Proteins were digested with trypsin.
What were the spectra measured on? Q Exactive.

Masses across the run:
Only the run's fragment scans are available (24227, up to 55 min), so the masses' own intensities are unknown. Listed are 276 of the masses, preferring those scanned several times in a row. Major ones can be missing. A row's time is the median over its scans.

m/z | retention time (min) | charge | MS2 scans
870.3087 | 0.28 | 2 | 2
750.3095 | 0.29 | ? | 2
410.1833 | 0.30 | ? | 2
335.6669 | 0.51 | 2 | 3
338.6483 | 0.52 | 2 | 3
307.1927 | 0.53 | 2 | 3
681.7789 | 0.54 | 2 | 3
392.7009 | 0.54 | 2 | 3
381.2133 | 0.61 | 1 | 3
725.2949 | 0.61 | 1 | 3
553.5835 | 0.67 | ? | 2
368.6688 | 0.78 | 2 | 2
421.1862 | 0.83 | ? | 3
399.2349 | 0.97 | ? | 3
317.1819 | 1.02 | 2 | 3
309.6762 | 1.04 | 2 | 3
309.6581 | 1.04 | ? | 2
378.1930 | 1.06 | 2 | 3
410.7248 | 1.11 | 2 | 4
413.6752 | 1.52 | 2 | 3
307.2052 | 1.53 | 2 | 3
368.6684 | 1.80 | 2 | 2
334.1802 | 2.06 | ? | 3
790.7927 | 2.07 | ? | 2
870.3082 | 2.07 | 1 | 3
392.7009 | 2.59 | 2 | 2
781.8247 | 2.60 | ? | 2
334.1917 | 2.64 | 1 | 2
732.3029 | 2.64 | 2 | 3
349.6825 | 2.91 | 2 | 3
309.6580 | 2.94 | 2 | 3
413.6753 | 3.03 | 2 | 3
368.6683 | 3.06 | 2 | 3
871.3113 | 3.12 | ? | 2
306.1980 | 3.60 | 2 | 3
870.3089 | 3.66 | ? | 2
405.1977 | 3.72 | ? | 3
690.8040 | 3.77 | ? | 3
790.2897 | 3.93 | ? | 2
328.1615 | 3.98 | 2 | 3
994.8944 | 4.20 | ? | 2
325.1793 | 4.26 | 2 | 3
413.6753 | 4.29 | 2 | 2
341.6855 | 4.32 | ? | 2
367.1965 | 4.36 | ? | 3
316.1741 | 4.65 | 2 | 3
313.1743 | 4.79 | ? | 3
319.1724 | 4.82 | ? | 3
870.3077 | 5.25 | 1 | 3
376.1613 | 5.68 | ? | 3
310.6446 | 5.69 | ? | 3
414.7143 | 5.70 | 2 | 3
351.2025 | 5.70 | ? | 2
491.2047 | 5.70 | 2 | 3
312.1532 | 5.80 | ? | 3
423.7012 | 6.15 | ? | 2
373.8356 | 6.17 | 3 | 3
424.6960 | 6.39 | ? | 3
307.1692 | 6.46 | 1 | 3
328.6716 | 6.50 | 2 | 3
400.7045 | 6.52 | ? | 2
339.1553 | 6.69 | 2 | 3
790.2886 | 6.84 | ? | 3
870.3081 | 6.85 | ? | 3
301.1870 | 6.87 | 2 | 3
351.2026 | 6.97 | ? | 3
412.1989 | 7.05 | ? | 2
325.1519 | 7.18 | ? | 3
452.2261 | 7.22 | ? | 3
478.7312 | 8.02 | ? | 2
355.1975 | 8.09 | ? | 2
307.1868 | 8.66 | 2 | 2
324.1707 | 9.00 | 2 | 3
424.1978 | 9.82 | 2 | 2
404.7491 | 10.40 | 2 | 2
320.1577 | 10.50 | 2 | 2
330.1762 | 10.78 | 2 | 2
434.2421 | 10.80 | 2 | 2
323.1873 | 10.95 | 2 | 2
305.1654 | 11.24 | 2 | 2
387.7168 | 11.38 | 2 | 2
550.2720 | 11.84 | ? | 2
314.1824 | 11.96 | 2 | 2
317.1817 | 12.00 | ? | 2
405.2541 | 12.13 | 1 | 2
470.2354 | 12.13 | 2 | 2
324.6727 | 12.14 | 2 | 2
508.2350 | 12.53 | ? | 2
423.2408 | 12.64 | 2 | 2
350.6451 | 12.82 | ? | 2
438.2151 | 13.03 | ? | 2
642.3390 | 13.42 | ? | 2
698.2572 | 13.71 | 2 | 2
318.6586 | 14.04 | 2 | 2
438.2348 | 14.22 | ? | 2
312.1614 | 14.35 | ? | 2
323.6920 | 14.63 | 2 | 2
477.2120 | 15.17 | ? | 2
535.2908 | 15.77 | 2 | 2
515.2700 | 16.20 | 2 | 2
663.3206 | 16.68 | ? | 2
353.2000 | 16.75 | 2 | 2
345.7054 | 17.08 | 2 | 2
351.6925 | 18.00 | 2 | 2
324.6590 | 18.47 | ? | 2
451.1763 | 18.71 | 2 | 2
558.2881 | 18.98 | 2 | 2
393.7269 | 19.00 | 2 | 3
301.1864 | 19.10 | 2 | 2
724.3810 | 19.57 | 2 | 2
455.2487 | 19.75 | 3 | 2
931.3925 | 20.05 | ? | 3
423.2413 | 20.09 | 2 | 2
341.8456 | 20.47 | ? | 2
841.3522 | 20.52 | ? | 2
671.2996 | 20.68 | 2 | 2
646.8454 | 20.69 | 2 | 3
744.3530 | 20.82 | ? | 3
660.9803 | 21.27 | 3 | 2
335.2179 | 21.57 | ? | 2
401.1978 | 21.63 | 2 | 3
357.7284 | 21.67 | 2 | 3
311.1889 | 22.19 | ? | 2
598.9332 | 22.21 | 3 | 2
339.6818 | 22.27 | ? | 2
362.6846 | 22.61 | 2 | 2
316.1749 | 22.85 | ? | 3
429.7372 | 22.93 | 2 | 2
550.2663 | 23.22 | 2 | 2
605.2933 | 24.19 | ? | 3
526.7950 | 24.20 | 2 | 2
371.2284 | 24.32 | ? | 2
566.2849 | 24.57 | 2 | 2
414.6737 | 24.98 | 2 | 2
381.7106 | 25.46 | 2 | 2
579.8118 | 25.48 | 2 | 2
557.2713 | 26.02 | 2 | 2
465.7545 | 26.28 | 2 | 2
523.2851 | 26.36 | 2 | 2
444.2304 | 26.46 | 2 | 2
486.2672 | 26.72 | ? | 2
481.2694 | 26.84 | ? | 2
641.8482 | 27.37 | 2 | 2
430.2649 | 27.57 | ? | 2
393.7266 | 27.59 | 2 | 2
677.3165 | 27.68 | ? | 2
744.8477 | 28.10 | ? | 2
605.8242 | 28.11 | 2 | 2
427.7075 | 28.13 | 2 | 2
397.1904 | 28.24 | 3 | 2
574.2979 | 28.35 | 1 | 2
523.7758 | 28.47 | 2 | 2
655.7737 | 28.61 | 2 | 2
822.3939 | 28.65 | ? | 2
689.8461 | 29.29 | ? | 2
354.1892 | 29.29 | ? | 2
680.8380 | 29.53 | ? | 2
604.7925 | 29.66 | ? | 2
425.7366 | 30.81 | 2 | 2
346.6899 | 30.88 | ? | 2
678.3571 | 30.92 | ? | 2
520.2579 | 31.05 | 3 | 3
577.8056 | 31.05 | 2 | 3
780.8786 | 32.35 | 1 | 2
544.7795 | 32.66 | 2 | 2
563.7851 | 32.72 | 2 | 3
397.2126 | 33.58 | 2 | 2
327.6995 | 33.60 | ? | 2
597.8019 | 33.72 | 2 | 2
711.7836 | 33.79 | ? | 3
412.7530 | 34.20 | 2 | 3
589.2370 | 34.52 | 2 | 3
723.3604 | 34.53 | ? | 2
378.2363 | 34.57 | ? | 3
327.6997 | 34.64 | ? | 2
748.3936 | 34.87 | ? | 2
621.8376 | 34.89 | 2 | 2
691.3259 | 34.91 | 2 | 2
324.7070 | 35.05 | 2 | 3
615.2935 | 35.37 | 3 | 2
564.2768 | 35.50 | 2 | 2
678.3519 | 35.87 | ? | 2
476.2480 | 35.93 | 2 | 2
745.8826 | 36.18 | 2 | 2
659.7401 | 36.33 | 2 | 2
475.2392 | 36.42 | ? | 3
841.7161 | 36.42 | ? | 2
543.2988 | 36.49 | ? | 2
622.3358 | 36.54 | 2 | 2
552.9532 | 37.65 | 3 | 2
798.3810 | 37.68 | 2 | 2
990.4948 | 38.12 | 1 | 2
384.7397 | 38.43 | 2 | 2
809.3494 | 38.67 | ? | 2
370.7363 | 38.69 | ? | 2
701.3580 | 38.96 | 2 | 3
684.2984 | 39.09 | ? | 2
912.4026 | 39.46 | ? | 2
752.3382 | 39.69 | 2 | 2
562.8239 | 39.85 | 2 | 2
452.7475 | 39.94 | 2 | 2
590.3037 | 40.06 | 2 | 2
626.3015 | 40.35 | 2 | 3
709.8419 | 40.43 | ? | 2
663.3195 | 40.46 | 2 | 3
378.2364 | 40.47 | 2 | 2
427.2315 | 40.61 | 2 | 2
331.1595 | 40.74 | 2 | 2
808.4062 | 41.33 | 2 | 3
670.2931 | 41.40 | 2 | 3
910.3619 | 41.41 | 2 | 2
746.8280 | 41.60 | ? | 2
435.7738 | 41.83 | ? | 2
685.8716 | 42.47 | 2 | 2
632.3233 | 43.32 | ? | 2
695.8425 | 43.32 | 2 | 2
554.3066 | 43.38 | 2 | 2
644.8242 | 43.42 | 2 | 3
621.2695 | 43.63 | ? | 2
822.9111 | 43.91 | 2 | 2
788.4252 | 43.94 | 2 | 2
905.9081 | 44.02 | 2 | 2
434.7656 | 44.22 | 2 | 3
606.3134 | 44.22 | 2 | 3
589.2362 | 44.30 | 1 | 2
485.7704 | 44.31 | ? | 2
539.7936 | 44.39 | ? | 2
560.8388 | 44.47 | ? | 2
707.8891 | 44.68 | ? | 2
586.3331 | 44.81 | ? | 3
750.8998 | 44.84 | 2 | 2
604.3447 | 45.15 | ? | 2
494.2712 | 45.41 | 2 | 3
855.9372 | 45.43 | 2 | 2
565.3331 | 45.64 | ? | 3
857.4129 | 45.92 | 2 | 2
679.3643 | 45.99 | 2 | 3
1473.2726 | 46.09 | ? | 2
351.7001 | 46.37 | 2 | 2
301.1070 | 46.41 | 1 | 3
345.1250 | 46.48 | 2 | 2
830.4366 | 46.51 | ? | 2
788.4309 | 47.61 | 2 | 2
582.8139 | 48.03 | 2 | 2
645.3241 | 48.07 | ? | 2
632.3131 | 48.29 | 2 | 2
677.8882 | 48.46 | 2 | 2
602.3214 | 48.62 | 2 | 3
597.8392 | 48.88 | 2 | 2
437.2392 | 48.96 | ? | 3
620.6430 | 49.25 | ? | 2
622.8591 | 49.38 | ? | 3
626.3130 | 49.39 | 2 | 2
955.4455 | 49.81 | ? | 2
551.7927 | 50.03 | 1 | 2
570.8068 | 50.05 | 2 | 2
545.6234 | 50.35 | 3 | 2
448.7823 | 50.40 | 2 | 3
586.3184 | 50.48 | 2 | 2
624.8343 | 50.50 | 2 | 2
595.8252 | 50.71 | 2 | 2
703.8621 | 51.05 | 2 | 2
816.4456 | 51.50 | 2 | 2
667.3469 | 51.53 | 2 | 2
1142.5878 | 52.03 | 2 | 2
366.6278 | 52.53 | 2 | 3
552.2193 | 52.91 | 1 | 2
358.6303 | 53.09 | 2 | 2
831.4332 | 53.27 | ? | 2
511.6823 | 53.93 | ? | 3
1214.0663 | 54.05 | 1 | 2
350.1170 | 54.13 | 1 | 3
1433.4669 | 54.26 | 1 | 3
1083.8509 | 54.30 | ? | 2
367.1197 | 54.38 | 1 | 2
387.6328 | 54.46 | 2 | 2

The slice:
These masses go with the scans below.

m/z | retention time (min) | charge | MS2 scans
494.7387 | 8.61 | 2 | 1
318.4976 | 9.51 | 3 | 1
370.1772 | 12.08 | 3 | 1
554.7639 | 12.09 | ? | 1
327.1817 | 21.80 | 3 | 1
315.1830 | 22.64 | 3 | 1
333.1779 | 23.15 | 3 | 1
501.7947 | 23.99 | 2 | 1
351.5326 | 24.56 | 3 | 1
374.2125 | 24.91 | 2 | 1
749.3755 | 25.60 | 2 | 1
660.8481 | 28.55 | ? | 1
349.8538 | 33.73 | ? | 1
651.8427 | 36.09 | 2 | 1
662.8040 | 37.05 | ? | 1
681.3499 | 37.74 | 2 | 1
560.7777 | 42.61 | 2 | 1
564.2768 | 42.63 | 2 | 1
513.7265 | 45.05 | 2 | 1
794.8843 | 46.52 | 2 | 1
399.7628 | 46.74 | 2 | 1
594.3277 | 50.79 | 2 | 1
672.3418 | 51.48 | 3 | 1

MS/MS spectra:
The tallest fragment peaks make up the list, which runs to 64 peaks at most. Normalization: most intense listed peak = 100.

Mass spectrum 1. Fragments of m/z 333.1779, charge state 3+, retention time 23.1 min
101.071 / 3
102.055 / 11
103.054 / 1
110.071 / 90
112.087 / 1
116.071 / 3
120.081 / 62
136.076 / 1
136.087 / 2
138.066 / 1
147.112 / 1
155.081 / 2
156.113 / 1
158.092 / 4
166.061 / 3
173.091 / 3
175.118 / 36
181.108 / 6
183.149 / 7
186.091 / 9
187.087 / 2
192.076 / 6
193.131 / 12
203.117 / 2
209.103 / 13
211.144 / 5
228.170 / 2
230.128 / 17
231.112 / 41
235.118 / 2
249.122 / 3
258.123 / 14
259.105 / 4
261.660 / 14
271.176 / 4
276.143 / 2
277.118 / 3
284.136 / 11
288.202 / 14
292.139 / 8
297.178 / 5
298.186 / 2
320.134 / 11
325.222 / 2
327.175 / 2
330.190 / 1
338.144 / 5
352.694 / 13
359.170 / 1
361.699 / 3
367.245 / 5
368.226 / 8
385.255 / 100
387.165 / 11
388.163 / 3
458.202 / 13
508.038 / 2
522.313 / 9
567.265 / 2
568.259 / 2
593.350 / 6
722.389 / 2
Marked peaks: 101.071: a1, 102.055: imm(E), 110.071: imm(H), 112.087: imm(R-NH3), 120.081: imm(F), 158.092: y1-NH3, 175.118: y1, 181.108: int(AH-CO), 183.149: int(PL-CO), 193.131: y3(2+), 209.103: int(AH), 211.144: int(PL), 235.118: int(HP), 249.122: int(FE-CO), 258.123: b2-H2O, 259.105: b2-NH3, 261.660: y4(2+), 271.176: y2-NH3, 277.118: int(FE), 288.202: y2, 297.178: y5(2+), 320.134: int(EAH-H2O), 327.175: precursor-H2O(3+), 338.144: int(EAH), 352.694: y6-H2O(2+), 361.699: y6(2+), 367.245: y3-H2O, 368.226: y3-NH3, 385.255: y3, 387.165: b3-H2O, 458.202: b4-H2O, 522.313: y4, 593.350: y5, 722.389: y6
Best match: QFEAHPLR
Estimated probability: 0.99

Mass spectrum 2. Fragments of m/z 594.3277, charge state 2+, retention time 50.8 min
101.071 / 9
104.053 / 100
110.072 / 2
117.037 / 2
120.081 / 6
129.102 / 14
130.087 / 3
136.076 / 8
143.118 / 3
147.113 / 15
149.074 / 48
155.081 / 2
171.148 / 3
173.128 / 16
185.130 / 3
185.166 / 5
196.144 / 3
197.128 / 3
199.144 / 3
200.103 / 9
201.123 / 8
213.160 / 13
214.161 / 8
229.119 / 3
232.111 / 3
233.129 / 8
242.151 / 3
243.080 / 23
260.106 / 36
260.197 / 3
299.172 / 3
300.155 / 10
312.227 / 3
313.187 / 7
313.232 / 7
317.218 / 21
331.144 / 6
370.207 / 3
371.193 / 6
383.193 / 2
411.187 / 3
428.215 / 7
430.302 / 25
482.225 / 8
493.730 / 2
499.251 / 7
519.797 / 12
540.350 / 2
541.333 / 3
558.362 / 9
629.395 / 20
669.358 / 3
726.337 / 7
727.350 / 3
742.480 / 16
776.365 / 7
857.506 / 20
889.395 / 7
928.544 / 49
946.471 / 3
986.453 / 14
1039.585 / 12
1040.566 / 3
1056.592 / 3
Marked peaks: 101.071: imm(Q), 104.053: imm(M), 129.102: y1-H2O, 130.087: y1-NH3, 147.113: y1, 185.130: int(LA), 200.103: int(QA), 201.123: int(DL-CO), 229.119: int(DL), 232.111: a2, 242.151: int(QI), 243.080: b2-NH3, 260.106: b2, 260.197: y2, 299.172: int(QIG), 300.155: int(ADL), 313.187: int(LAQ), 317.218: y3, 331.144: b3, 370.207: int(AQIG), 371.193: int(ADLA), 428.215: int(QADL), 430.302: y4, 519.797: y10-H2O(2+), 541.333: y5-NH3, 558.362: y5, 629.395: y6, 742.480: y7, 857.506: y8, 928.544: y9, 1039.585: y10-NH3, 1056.592: y10
Best match: MQADLAQIGLK
Estimated probability: 0.99

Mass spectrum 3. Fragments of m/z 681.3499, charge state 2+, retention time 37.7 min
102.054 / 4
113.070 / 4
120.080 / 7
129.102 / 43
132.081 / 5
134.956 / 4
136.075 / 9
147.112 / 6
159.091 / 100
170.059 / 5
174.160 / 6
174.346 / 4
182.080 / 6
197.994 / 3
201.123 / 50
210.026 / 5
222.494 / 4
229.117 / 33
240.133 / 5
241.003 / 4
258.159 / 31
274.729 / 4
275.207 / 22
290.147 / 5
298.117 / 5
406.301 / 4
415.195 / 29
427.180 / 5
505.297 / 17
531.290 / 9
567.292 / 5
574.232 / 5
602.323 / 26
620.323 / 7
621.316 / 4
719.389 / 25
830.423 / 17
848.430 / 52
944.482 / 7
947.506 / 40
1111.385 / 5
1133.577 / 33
Marked peaks: 102.054: imm(E), 129.102: y1-H2O, 147.112: y1, 159.091: imm(W), 201.123: a2, 229.117: b2, 275.207: y2, 415.195: b3, 505.297: y4, 567.292: y9(2+), 620.323: y5, 719.389: y6, 830.423: y7-H2O, 848.430: y7, 947.506: y8, 1133.577: y9
Best match: VEWVEVDTEKK
Estimated probability: 0.99

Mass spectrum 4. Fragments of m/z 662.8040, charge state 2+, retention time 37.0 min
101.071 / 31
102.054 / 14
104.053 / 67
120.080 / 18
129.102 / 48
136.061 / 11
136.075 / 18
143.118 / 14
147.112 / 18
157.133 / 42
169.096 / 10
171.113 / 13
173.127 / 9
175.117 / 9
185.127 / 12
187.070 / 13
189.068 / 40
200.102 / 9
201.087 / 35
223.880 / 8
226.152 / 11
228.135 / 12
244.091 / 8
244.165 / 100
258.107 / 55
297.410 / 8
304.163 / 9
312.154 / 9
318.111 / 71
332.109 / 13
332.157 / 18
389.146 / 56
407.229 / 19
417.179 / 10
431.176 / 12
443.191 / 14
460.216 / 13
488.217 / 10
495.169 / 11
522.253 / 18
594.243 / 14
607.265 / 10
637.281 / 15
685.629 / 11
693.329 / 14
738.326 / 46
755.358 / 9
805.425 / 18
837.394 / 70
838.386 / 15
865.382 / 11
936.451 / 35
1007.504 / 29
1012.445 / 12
Marked peaks: 102.054: imm(E), 104.053: imm(M), 129.102: y1-H2O, 136.075: imm(Y), 143.118: int(AV-CO), 147.112: y1, 171.113: int(AV), 187.070: int(GE), 189.068: b2, 201.087: int(EA), 226.152: y2-H2O, 244.165: y2, 258.107: int(GEA), 318.111: b3, 332.109: int(TDD), 389.146: b4, 407.229: y3, 431.176: int(VTDD), 460.216: y8-NH3(2+), 488.217: b5, 495.169: int(TDDY), 522.253: y4, 637.281: y5, 738.326: y6, 837.394: y7, 1007.504: y9
Best match: MGEAVVTDDYPK
Estimated probability: 0.90

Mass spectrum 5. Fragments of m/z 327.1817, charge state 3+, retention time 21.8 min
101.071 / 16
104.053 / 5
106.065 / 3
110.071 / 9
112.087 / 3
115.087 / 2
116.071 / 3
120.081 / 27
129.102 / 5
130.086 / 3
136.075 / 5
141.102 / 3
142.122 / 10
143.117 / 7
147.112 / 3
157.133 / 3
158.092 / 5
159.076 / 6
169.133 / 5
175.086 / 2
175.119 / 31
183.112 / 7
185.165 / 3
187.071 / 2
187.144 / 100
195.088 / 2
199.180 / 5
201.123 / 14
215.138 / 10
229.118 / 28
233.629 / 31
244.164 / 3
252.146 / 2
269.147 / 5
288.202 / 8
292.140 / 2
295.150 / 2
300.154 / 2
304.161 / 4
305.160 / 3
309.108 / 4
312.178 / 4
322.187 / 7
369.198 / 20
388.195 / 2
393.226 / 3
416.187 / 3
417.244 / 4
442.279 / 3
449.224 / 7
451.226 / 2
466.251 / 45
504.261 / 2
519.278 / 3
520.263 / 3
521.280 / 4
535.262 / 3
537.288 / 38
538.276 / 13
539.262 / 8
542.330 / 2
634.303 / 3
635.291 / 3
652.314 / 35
Marked peaks: 110.071: imm(H), 112.087: imm(R-NH3), 158.092: y1-NH3, 159.076: int(DA-CO), 175.119: y1, 187.071: int(DA), 187.144: a2, 195.088: int(GH), 201.123: int(ID-CO), 215.138: b2, 229.118: int(ID), 233.629: y4(2+), 269.147: y5(2+), 292.140: int(PGH), 295.150: y2-NH3, 300.154: int(IDA), 312.178: y2, 369.198: y3, 449.224: y4-NH3, 466.251: y4, 520.263: y5-NH3, 537.288: y5, 634.303: y6-H2O, 635.291: y6-NH3, 652.314: y6
Best match: TIIDAPGHR
Estimated probability: 0.99

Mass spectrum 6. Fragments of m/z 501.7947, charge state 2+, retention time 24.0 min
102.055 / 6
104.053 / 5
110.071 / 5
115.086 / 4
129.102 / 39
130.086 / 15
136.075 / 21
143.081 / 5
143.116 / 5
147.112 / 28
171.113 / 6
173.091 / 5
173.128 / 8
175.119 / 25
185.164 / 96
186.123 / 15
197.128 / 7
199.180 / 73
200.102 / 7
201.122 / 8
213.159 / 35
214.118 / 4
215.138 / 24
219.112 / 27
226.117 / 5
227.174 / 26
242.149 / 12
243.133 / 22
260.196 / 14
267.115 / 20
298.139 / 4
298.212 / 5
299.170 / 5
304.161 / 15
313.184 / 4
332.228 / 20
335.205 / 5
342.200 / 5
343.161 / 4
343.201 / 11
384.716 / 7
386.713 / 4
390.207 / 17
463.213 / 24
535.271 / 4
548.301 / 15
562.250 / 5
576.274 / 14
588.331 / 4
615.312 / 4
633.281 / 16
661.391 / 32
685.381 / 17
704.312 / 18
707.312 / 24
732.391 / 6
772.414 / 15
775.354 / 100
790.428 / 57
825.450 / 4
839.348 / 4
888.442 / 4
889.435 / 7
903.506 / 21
Marked peaks: 102.055: imm(E), 129.102: y1-H2O, 130.086: y1-NH3, 147.112: y1, 185.164: a2, 213.159: b2, 332.228: y3, 342.200: b3, 386.713: y7-H2O(2+), 548.301: y5, 661.391: y6, 772.414: y7-H2O, 790.428: y7, 903.506: y8
Best match: VLELTDGKK
Estimated probability: 0.99

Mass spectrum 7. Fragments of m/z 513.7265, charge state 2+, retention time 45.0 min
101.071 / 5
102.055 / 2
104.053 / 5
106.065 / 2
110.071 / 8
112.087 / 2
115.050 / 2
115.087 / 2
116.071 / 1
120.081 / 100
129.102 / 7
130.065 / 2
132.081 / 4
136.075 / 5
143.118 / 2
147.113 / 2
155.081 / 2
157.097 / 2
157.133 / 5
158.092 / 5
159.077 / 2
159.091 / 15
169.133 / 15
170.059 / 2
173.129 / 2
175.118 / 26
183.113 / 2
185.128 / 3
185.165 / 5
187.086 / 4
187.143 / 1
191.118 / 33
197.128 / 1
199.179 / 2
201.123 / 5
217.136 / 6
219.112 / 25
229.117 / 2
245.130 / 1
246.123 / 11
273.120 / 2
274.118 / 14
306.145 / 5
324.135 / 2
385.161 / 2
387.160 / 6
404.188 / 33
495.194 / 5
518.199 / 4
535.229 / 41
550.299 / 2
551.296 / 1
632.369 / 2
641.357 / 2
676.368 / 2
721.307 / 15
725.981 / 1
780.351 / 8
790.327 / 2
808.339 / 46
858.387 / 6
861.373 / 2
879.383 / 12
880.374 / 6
Marked peaks: 104.053: imm(M), 112.087: imm(R-NH3), 115.050: int(GG), 120.081: imm(F), 158.092: y1-NH3, 159.077: int(AS), 159.091: imm(W), 175.118: y1, 191.118: a2, 219.112: b2, 246.123: int(SW-CO), 273.120: y2-NH3, 274.118: int(SW), 306.145: b3, 387.160: y4-NH3, 404.188: y4, 518.199: y5-NH3, 535.229: y5, 721.307: y6, 790.327: y7-H2O, 808.339: y7, 861.373: y8-H2O, 879.383: y8
Best match: FASWMGGDR
Estimated probability: 0.99

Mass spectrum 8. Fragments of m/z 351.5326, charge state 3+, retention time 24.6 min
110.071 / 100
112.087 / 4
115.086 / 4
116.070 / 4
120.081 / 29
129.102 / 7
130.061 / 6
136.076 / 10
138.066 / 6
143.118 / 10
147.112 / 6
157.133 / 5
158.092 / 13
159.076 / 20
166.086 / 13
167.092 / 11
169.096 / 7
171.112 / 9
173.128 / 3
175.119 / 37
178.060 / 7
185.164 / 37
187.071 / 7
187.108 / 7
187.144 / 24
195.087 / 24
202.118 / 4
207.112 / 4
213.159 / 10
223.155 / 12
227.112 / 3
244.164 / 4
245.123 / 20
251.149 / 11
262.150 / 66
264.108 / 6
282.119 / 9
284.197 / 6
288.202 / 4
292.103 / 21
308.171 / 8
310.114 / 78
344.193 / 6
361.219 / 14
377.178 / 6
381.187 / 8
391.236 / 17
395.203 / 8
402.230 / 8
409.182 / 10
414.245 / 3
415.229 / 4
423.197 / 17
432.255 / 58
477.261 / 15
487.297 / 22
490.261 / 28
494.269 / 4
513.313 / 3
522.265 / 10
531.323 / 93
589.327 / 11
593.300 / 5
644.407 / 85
Marked peaks: 110.071: imm(H), 112.087: imm(R-NH3), 143.118: int(VA-CO), 158.092: y1-NH3, 167.092: int(GH-CO), 171.112: int(VA), 175.119: y1, 185.164: int(LV-CO), 187.108: a2, 195.087: int(GH), 213.159: int(LV), 223.155: int(HL-CO), 245.123: y2-NH3, 251.149: int(HL), 262.150: y2, 284.197: int(LVA), 308.171: int(GHL), 310.114: int(DGH), 344.193: y3-NH3, 361.219: y3, 381.187: a4, 391.236: y7(2+), 409.182: b4, 414.245: y4-H2O, 415.229: y4-NH3, 423.197: int(DGHL), 432.255: y4, 477.261: y9(2+), 494.269: a5, 513.313: y5-H2O, 522.265: b5, 531.323: y5, 644.407: y6
Best match: VDGHLVAVSR
Estimated probability: 0.99

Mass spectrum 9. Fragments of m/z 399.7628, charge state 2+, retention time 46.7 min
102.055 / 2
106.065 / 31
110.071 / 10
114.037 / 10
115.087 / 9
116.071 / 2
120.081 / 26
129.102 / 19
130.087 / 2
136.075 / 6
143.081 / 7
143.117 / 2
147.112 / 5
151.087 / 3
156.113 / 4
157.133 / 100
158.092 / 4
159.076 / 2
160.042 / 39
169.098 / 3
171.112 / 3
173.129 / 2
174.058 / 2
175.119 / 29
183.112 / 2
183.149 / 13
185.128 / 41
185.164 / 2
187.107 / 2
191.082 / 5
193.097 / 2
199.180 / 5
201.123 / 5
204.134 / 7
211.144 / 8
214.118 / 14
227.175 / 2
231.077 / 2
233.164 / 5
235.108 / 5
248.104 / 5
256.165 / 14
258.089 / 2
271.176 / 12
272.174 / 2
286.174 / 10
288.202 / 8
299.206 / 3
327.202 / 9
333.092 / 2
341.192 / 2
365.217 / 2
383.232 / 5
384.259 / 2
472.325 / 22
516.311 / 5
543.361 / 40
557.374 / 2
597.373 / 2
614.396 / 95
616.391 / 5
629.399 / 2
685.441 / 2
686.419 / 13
Marked peaks: 115.087: int(AA-CO), 143.081: int(AA), 157.133: a2, 158.092: y1-NH3, 175.119: y1, 185.128: b2, 199.180: int(LL-CO), 214.118: int(AAA), 227.175: int(LL), 256.165: b3, 271.176: y2-NH3, 288.202: y2, 299.206: a4, 327.202: b4, 384.259: y3-NH3, 472.325: y4, 543.361: y5, 597.373: y6-NH3, 614.396: y6
Best match: ALAAALLR
Estimated probability: 0.75

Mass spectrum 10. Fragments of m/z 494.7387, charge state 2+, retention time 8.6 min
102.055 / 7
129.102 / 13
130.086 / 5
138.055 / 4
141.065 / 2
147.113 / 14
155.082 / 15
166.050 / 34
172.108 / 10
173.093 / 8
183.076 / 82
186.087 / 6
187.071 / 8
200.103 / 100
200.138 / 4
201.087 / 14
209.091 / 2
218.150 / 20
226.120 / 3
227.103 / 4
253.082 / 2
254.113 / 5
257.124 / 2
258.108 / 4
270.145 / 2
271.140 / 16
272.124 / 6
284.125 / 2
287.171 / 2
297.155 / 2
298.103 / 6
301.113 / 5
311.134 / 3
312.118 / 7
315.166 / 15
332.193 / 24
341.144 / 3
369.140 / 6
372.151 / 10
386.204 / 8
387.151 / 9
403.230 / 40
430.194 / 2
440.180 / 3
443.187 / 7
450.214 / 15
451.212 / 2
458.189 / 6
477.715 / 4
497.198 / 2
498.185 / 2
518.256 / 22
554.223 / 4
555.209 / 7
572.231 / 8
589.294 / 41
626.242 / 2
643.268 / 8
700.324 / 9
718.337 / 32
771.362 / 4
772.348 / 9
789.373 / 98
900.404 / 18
Marked peaks: -
Best match: no peptide assigned

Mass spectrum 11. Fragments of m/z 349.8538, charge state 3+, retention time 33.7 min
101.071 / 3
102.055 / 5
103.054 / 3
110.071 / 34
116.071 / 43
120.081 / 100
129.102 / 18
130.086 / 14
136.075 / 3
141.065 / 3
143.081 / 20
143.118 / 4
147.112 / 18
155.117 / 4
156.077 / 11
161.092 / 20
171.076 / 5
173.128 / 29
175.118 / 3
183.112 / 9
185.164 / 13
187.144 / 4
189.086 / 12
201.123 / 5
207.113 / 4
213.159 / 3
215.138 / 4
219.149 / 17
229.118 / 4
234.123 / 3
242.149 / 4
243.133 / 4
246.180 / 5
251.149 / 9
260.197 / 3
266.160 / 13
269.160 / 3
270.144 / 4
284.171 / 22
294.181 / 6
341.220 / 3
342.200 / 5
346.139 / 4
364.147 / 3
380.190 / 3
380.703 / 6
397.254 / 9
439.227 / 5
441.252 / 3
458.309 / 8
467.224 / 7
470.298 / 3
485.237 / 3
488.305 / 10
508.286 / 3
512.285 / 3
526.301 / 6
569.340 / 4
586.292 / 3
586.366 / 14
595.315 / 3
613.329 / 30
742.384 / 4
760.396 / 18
Marked peaks: 102.055: imm(E), 110.071: imm(H), 120.081: imm(F), 129.102: y1-H2O, 130.086: y1-NH3, 147.112: y1, 161.092: a2, 171.076: b2-H2O, 173.128: int(TV-CO), 183.112: int(TV-H2O), 189.086: b2, 201.123: int(TV), 215.138: int(EL-CO), 243.133: int(EL), 251.149: int(LH), 266.160: y2-H2O, 270.144: b3-H2O, 284.171: y2, 346.139: int(FSE-H2O), 364.147: int(FSE), 380.190: int(ELH), 380.703: y6(2+), 397.254: y3, 467.224: int(SELH), 508.286: y4-H2O, 526.301: y4, 595.315: y5-H2O, 613.329: y5, 742.384: y6-H2O, 760.396: y6
Best match: STVFSELHK
Estimated probability: 0.99

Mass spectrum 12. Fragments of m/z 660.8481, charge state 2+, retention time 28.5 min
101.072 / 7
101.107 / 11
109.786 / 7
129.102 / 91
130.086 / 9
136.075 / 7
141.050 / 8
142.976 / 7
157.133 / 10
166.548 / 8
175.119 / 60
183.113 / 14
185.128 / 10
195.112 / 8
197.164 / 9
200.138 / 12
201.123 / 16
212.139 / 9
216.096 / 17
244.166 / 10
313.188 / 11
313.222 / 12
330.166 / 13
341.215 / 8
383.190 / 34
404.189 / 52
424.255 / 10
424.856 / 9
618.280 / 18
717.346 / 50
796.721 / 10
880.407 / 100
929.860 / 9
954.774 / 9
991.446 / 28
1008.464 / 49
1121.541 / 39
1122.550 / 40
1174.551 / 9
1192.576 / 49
Marked peaks: 101.072: imm(Q), 101.107: a1, 136.075: imm(Y), 157.133: int(AL-CO), 175.119: y1, 183.113: b2-NH3, 185.128: int(AL), 200.138: b2, 313.222: b3, 404.189: y3, 424.255: b4-NH3, 618.280: y5, 717.346: y6, 880.407: y7, 991.446: y8-NH3, 1008.464: y8, 1121.541: y9, 1122.550: y9 isotope, 1192.576: y10
Best match: KALQYVVDNDR
Estimated probability: 0.99

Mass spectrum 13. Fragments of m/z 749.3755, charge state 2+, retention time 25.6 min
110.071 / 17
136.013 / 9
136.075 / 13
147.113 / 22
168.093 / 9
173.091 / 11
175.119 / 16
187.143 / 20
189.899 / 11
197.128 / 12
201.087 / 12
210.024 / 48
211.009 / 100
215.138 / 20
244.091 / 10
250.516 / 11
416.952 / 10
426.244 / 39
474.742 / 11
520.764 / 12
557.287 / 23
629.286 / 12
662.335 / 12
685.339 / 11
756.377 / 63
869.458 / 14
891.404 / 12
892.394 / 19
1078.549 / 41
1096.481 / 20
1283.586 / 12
Marked peaks: 110.071: imm(H), 147.113: y1, 187.143: a2, 197.128: b2-H2O, 215.138: b2, 426.244: y4, 557.287: y5, 629.286: b6, 685.339: y6, 756.377: y7, 869.458: y8, 1283.586: y12
Best match: LTGNDQIAQMHAAK
Estimated probability: 0.99

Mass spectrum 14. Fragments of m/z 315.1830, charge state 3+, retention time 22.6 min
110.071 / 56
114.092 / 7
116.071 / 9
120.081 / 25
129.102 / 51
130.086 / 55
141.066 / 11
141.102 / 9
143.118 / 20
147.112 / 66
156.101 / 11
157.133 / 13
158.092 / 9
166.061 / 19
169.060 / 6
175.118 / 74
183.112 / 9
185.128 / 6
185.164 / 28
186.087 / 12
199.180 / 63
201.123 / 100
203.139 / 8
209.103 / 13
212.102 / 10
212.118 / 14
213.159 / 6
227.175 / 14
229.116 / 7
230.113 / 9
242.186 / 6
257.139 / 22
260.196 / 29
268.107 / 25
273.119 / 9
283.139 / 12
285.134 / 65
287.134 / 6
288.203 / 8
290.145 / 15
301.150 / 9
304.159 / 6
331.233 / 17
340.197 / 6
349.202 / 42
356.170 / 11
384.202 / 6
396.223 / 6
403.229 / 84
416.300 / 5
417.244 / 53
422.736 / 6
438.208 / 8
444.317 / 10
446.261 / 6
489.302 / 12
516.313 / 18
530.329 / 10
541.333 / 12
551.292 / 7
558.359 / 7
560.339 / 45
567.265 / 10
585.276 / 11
Marked peaks: 110.071: imm(H), 120.081: imm(F), 129.102: y1-H2O, 130.086: y1-NH3, 147.112: y1, 212.102: int(AGT-H2O), 230.113: int(AGT), 242.186: y2-H2O, 260.196: y2, 301.150: int(AGTA), 331.233: y3, 340.197: y7-H2O(2+), 349.202: y7(2+), 356.170: int(FHA), 384.202: b3, 422.736: y8(2+), 489.302: y5, 560.339: y6
Best match: VFHAGTALK
Estimated probability: 0.99

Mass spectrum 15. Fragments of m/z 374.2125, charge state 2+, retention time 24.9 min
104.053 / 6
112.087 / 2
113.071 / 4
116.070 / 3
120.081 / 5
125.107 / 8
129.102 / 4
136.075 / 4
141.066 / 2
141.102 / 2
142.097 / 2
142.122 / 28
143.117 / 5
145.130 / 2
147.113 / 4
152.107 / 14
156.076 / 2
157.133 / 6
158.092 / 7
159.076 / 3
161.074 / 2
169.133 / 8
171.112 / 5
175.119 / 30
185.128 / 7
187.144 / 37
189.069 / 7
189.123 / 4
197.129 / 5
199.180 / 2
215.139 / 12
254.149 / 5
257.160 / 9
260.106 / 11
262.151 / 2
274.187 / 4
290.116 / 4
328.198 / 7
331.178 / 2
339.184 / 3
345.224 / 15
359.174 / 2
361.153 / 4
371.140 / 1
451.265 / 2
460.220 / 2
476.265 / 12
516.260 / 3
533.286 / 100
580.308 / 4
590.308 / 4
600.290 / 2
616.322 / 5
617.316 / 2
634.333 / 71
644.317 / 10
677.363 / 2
Marked peaks: 104.053: imm(M), 112.087: imm(R-NH3), 141.066: int(TG-H2O), 143.117: int(AV-CO), 158.092: y1-NH3, 159.076: int(TG), 161.074: int(GM-CO), 171.112: int(AV), 175.119: y1, 187.144: a2, 189.069: int(GM), 197.129: b2-H2O, 215.139: b2, 254.149: b3-H2O, 257.160: y2-NH3, 260.106: int(GMA), 274.187: y2, 290.116: int(TGM), 328.198: y3-NH3, 345.224: y3, 359.174: int(GMAV), 361.153: int(TGMA), 476.265: y4, 516.260: y5-NH3, 533.286: y5, 616.322: y6-H2O, 634.333: y6
Best match: LTGMAVR
Estimated probability: 0.99

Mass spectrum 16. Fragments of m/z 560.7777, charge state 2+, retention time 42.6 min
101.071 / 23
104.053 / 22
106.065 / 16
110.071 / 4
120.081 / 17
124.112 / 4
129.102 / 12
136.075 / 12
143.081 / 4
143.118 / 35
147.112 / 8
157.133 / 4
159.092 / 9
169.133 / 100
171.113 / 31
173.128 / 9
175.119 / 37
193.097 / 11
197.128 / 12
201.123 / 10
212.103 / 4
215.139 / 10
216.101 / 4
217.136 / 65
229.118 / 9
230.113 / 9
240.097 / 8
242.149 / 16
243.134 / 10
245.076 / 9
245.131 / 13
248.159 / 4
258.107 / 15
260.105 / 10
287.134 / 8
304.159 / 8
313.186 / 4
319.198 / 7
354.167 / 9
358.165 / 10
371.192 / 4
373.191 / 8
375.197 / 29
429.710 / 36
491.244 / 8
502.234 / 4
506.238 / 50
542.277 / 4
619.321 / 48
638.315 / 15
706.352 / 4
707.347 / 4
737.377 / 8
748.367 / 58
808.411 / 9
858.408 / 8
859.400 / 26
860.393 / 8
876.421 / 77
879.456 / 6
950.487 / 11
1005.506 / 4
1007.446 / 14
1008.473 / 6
Marked peaks: 101.071: imm(Q), 104.053: imm(M), 175.119: y1, 215.139: int(EI-CO), 217.136: a2, 230.113: int(QE-CO), 240.097: int(QE-H2O), 243.134: int(EI), 245.131: b2, 258.107: int(QE), 260.105: int(MQ), 287.134: y2-NH3, 304.159: y2, 371.192: int(QEI), 373.191: b3, 375.197: y3, 429.710: y7-H2O(2+), 502.234: b4, 506.238: y4, 619.321: y5, 748.367: y6, 858.408: y7-H2O, 859.400: y7-NH3, 876.421: y7
Best match: LMQEIMAER
Estimated probability: 0.99
Probable co-eluting peptide: AVAAAVFGDATK, 2+, precursor 560.80. Ions: 147.112: y1, 171.113: b2, 242.149: b3, 248.159: y2, 313.186: b4, 319.198: y3, 491.244: y5, 638.315: y6, 737.377: y7, 879.456: y9, 950.487: y10

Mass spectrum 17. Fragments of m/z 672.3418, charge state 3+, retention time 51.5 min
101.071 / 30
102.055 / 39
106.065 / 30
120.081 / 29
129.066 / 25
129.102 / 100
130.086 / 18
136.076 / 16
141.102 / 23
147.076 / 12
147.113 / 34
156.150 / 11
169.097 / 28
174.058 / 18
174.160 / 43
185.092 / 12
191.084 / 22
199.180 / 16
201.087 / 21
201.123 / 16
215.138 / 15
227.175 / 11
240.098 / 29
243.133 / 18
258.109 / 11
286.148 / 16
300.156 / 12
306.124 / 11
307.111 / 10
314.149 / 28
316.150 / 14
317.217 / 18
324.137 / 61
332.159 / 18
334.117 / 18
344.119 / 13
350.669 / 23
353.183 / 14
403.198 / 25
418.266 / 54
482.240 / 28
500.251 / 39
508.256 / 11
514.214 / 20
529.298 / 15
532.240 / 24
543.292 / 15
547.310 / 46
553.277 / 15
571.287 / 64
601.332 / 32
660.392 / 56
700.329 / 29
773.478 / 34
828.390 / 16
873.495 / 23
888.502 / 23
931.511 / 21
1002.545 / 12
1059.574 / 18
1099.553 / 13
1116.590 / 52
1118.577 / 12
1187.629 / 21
Marked peaks: 101.071: imm(Q), 102.055: imm(E), 120.081: imm(F), 129.066: int(AG), 129.102: y1-H2O, 130.086: y1-NH3, 141.102: a2, 147.113: y1, 169.097: b2, 185.092: int(PS), 199.180: int(LL-CO), 201.087: int(AE), 201.123: y4-NH3(2+), 215.138: int(LE-CO), 227.175: int(LL), 240.098: int(EQ-H2O), 243.133: int(LE), 258.109: int(EQ), 314.149: int(PSF-H2O), 317.217: y3, 332.159: int(PSF), 344.119: int(GGND), 353.183: b4, 403.198: int(APSF), 418.266: y4, 482.240: b5-H2O, 500.251: b5, 529.298: y5-H2O, 532.240: int(PSFAE), 543.292: a6, 547.310: y5, 553.277: b6-H2O, 571.287: b6, 660.392: y6, 700.329: b7, 773.478: y7, 828.390: b8, 888.502: y8, 1002.545: y9, 1059.574: y10, 1099.553: y11-NH3, 1116.590: y11, 1187.629: y12
Best match: PAPSFAEQAGGNDLLETGIK
Estimated probability: 0.99

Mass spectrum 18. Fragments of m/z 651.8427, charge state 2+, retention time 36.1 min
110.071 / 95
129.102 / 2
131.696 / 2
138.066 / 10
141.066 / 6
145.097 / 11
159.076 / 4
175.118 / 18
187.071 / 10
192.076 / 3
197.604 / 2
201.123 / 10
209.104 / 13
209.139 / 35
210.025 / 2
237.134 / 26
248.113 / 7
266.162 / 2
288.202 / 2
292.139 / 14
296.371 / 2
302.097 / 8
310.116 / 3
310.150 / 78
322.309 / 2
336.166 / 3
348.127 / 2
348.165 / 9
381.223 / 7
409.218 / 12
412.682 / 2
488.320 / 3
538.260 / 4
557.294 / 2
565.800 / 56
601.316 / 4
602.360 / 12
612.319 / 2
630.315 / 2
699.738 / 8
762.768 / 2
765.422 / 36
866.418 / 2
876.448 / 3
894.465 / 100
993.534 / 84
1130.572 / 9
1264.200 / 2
Marked peaks: 110.071: imm(H), 145.097: a2, 175.118: y1, 201.123: int(SL), 209.104: int(AH), 209.139: int(HV-CO), 237.134: int(HV), 288.202: y2, 292.139: b3-H2O, 310.150: b3, 381.223: a4, 409.218: b4, 488.320: y4, 538.260: b5, 565.800: y9(2+), 601.316: y10(2+), 602.360: y5, 765.422: y6, 876.448: y7-H2O, 894.465: y7, 993.534: y8
Best match: TAHVEYNSLIR
Estimated probability: 0.99

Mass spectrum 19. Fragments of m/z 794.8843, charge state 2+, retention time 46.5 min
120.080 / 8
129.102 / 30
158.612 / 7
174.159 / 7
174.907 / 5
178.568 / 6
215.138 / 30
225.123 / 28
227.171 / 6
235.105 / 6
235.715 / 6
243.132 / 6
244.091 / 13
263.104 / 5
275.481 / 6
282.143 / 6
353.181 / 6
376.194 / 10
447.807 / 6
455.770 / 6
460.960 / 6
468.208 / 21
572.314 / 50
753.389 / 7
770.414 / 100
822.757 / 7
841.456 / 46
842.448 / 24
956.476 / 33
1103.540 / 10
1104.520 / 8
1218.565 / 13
Marked peaks: 120.080: imm(F), 215.138: a2, 225.123: b2-H2O, 235.105: int(DF-CO), 243.132: b2, 244.091: int(GAD), 263.104: int(DF), 282.143: b3-H2O, 353.181: b4-H2O, 376.194: y3, 468.208: b5-H2O, 572.314: y5, 753.389: y7-NH3, 770.414: y7, 841.456: y8, 956.476: y9, 1103.540: y10, 1218.565: y11
Best match: ELGADFDAPTPVSNR
Estimated probability: 0.99

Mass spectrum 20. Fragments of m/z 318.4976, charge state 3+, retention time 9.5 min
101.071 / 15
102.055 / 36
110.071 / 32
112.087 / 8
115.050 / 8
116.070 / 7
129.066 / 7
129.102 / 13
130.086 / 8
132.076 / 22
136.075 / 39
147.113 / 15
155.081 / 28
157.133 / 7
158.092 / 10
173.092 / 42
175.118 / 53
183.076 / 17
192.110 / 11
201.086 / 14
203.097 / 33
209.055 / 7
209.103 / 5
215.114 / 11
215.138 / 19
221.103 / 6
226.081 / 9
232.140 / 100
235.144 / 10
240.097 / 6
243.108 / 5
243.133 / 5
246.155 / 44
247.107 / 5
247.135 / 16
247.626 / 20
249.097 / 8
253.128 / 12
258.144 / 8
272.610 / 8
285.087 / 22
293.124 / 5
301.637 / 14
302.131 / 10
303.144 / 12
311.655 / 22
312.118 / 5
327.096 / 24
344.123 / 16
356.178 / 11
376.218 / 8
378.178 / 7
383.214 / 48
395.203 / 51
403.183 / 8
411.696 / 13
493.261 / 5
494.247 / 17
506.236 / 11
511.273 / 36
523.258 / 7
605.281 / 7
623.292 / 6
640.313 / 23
Marked peaks: 101.071: imm(Q), 102.055: imm(E), 110.071: imm(H), 112.087: imm(R-NH3), 158.092: y1-NH3, 175.118: y1, 192.110: y3(2+), 215.138: a2, 243.133: b2, 246.155: y2, 247.626: y4-NH3(2+), 311.655: y5-H2O(2+), 356.178: y6(2+), 383.214: y3, 411.696: y7-H2O(2+), 493.261: y4-H2O, 494.247: y4-NH3, 511.273: y4, 623.292: y5-NH3, 640.313: y5
Best match: IEAEQHAR
Estimated probability: 0.99

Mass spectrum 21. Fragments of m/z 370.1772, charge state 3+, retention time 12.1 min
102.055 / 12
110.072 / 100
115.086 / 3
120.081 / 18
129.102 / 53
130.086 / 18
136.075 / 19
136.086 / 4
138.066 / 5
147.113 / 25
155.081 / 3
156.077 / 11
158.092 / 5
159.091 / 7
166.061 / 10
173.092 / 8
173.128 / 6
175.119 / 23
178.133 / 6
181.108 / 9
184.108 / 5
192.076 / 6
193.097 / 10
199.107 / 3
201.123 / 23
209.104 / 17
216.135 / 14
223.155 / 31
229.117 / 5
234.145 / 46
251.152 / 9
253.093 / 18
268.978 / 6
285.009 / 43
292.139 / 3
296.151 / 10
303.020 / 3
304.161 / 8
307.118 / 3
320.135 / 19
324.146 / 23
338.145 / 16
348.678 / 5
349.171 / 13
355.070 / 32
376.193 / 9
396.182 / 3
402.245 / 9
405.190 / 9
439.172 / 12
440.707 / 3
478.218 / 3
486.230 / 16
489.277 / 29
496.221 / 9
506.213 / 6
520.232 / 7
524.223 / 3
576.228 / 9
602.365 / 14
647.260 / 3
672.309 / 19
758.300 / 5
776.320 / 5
Marked peaks: 102.055: imm(E), 110.072: imm(H), 129.102: y1-H2O, 130.086: y1-NH3, 147.113: y1, 159.091: imm(W), 201.123: a2, 216.135: y2-H2O, 229.117: b2, 234.145: y2, 320.135: int(EAH-H2O), 338.145: int(EAH), 349.171: y3, 396.182: y6-H2O(2+), 405.190: y6(2+), 439.172: int(WHD), 440.707: y7(2+), 486.230: y4, 496.221: y8-H2O(2+), 524.223: int(EAHW), 576.228: int(HWHD), 672.309: y5
Best match: VEAHWHDSK
Estimated probability: 0.99

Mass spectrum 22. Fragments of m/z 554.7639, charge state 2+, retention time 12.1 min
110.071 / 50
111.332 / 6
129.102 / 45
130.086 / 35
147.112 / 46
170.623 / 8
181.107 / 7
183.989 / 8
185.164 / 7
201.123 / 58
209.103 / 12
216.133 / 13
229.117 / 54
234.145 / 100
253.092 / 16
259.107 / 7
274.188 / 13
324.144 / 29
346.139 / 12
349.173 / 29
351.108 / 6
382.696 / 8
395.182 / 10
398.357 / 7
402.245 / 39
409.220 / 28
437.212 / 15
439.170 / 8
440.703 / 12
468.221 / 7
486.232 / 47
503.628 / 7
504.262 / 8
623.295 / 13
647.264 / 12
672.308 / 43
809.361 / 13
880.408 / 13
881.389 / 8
The same neutral mass as scan 21, in a different charge state and at about the same time. Recurring here: scan 21's b2, y1, y2, y3, y4, y5 and y7(2+).
Marked peaks: 110.071: imm(H), 129.102: y1-H2O, 130.086: y1-NH3, 147.112: y1, 181.107: int(AH-CO), 201.123: a2, 209.103: int(AH), 216.133: y2-H2O, 229.117: b2, 234.145: y2, 253.092: int(HD), 324.144: int(HW), 349.173: y3, 395.182: int(AHW), 409.220: a4, 437.212: b4, 439.170: int(WHD), 440.703: y7(2+), 468.221: y4-H2O, 486.232: y4, 623.295: b5, 672.308: y5, 809.361: y6, 880.408: y7
Best match: VEAHWHDSK
Estimated probability: 0.99

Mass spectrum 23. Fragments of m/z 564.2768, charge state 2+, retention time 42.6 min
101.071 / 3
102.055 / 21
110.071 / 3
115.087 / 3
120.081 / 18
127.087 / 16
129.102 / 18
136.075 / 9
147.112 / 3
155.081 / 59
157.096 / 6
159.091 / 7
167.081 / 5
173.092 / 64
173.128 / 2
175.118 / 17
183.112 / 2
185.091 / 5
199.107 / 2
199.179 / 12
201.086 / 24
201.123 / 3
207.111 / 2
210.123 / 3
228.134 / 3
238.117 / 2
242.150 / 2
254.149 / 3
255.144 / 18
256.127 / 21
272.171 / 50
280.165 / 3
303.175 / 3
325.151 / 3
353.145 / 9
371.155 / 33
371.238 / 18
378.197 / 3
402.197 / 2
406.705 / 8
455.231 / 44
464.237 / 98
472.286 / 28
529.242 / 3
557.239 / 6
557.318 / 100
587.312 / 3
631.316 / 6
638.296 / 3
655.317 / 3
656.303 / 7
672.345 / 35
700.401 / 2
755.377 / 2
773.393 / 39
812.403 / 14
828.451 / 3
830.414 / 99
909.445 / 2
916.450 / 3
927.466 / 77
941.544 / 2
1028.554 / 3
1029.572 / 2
Marked peaks: 102.055: imm(E), 127.087: int(PG-CO), 155.081: int(PG), 159.091: imm(W), 173.092: a2, 175.118: y1, 201.086: b2, 238.117: int(PGT-H2O), 255.144: y2-NH3, 256.127: int(PGT), 272.171: y2, 371.155: int(PGTD), 371.238: y3, 378.197: y6-H2O(2+), 406.705: y7-H2O(2+), 455.231: y8-H2O(2+), 464.237: y8(2+), 557.318: y4, 655.317: y5-NH3, 656.303: int(PGTDWV), 672.345: y5, 755.377: y6-H2O, 773.393: y6, 812.403: y7-H2O, 830.414: y7, 927.466: y8
Best match: AEPGTDWVPR
Estimated probability: 0.99

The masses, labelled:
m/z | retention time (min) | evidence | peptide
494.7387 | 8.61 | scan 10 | unassigned
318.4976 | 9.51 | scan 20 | IEAEQHAR
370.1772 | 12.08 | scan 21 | VEAHWHDSK
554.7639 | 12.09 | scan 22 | VEAHWHDSK
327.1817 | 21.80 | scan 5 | TIIDAPGHR
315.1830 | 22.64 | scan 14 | VFHAGTALK
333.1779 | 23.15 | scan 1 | QFEAHPLR
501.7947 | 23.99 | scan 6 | VLELTDGKK
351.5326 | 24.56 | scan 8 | VDGHLVAVSR
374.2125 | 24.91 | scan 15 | LTGMAVR
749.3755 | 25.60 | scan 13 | LTGNDQIAQMHAAK
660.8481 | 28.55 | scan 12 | KALQYVVDNDR
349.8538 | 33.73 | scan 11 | STVFSELHK
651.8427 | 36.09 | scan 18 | TAHVEYNSLIR
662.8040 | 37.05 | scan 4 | MGEAVVTDDYPK
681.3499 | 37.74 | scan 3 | VEWVEVDTEKK
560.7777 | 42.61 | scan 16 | LMQEIMAER
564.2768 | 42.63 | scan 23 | AEPGTDWVPR
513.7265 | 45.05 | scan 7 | FASWMGGDR
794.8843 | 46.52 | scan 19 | ELGADFDAPTPVSNR
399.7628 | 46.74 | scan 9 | ALAAALLR (uncertain)
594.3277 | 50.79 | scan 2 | MQADLAQIGLK
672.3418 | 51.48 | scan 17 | PAPSFAEQAGGNDLLETGIK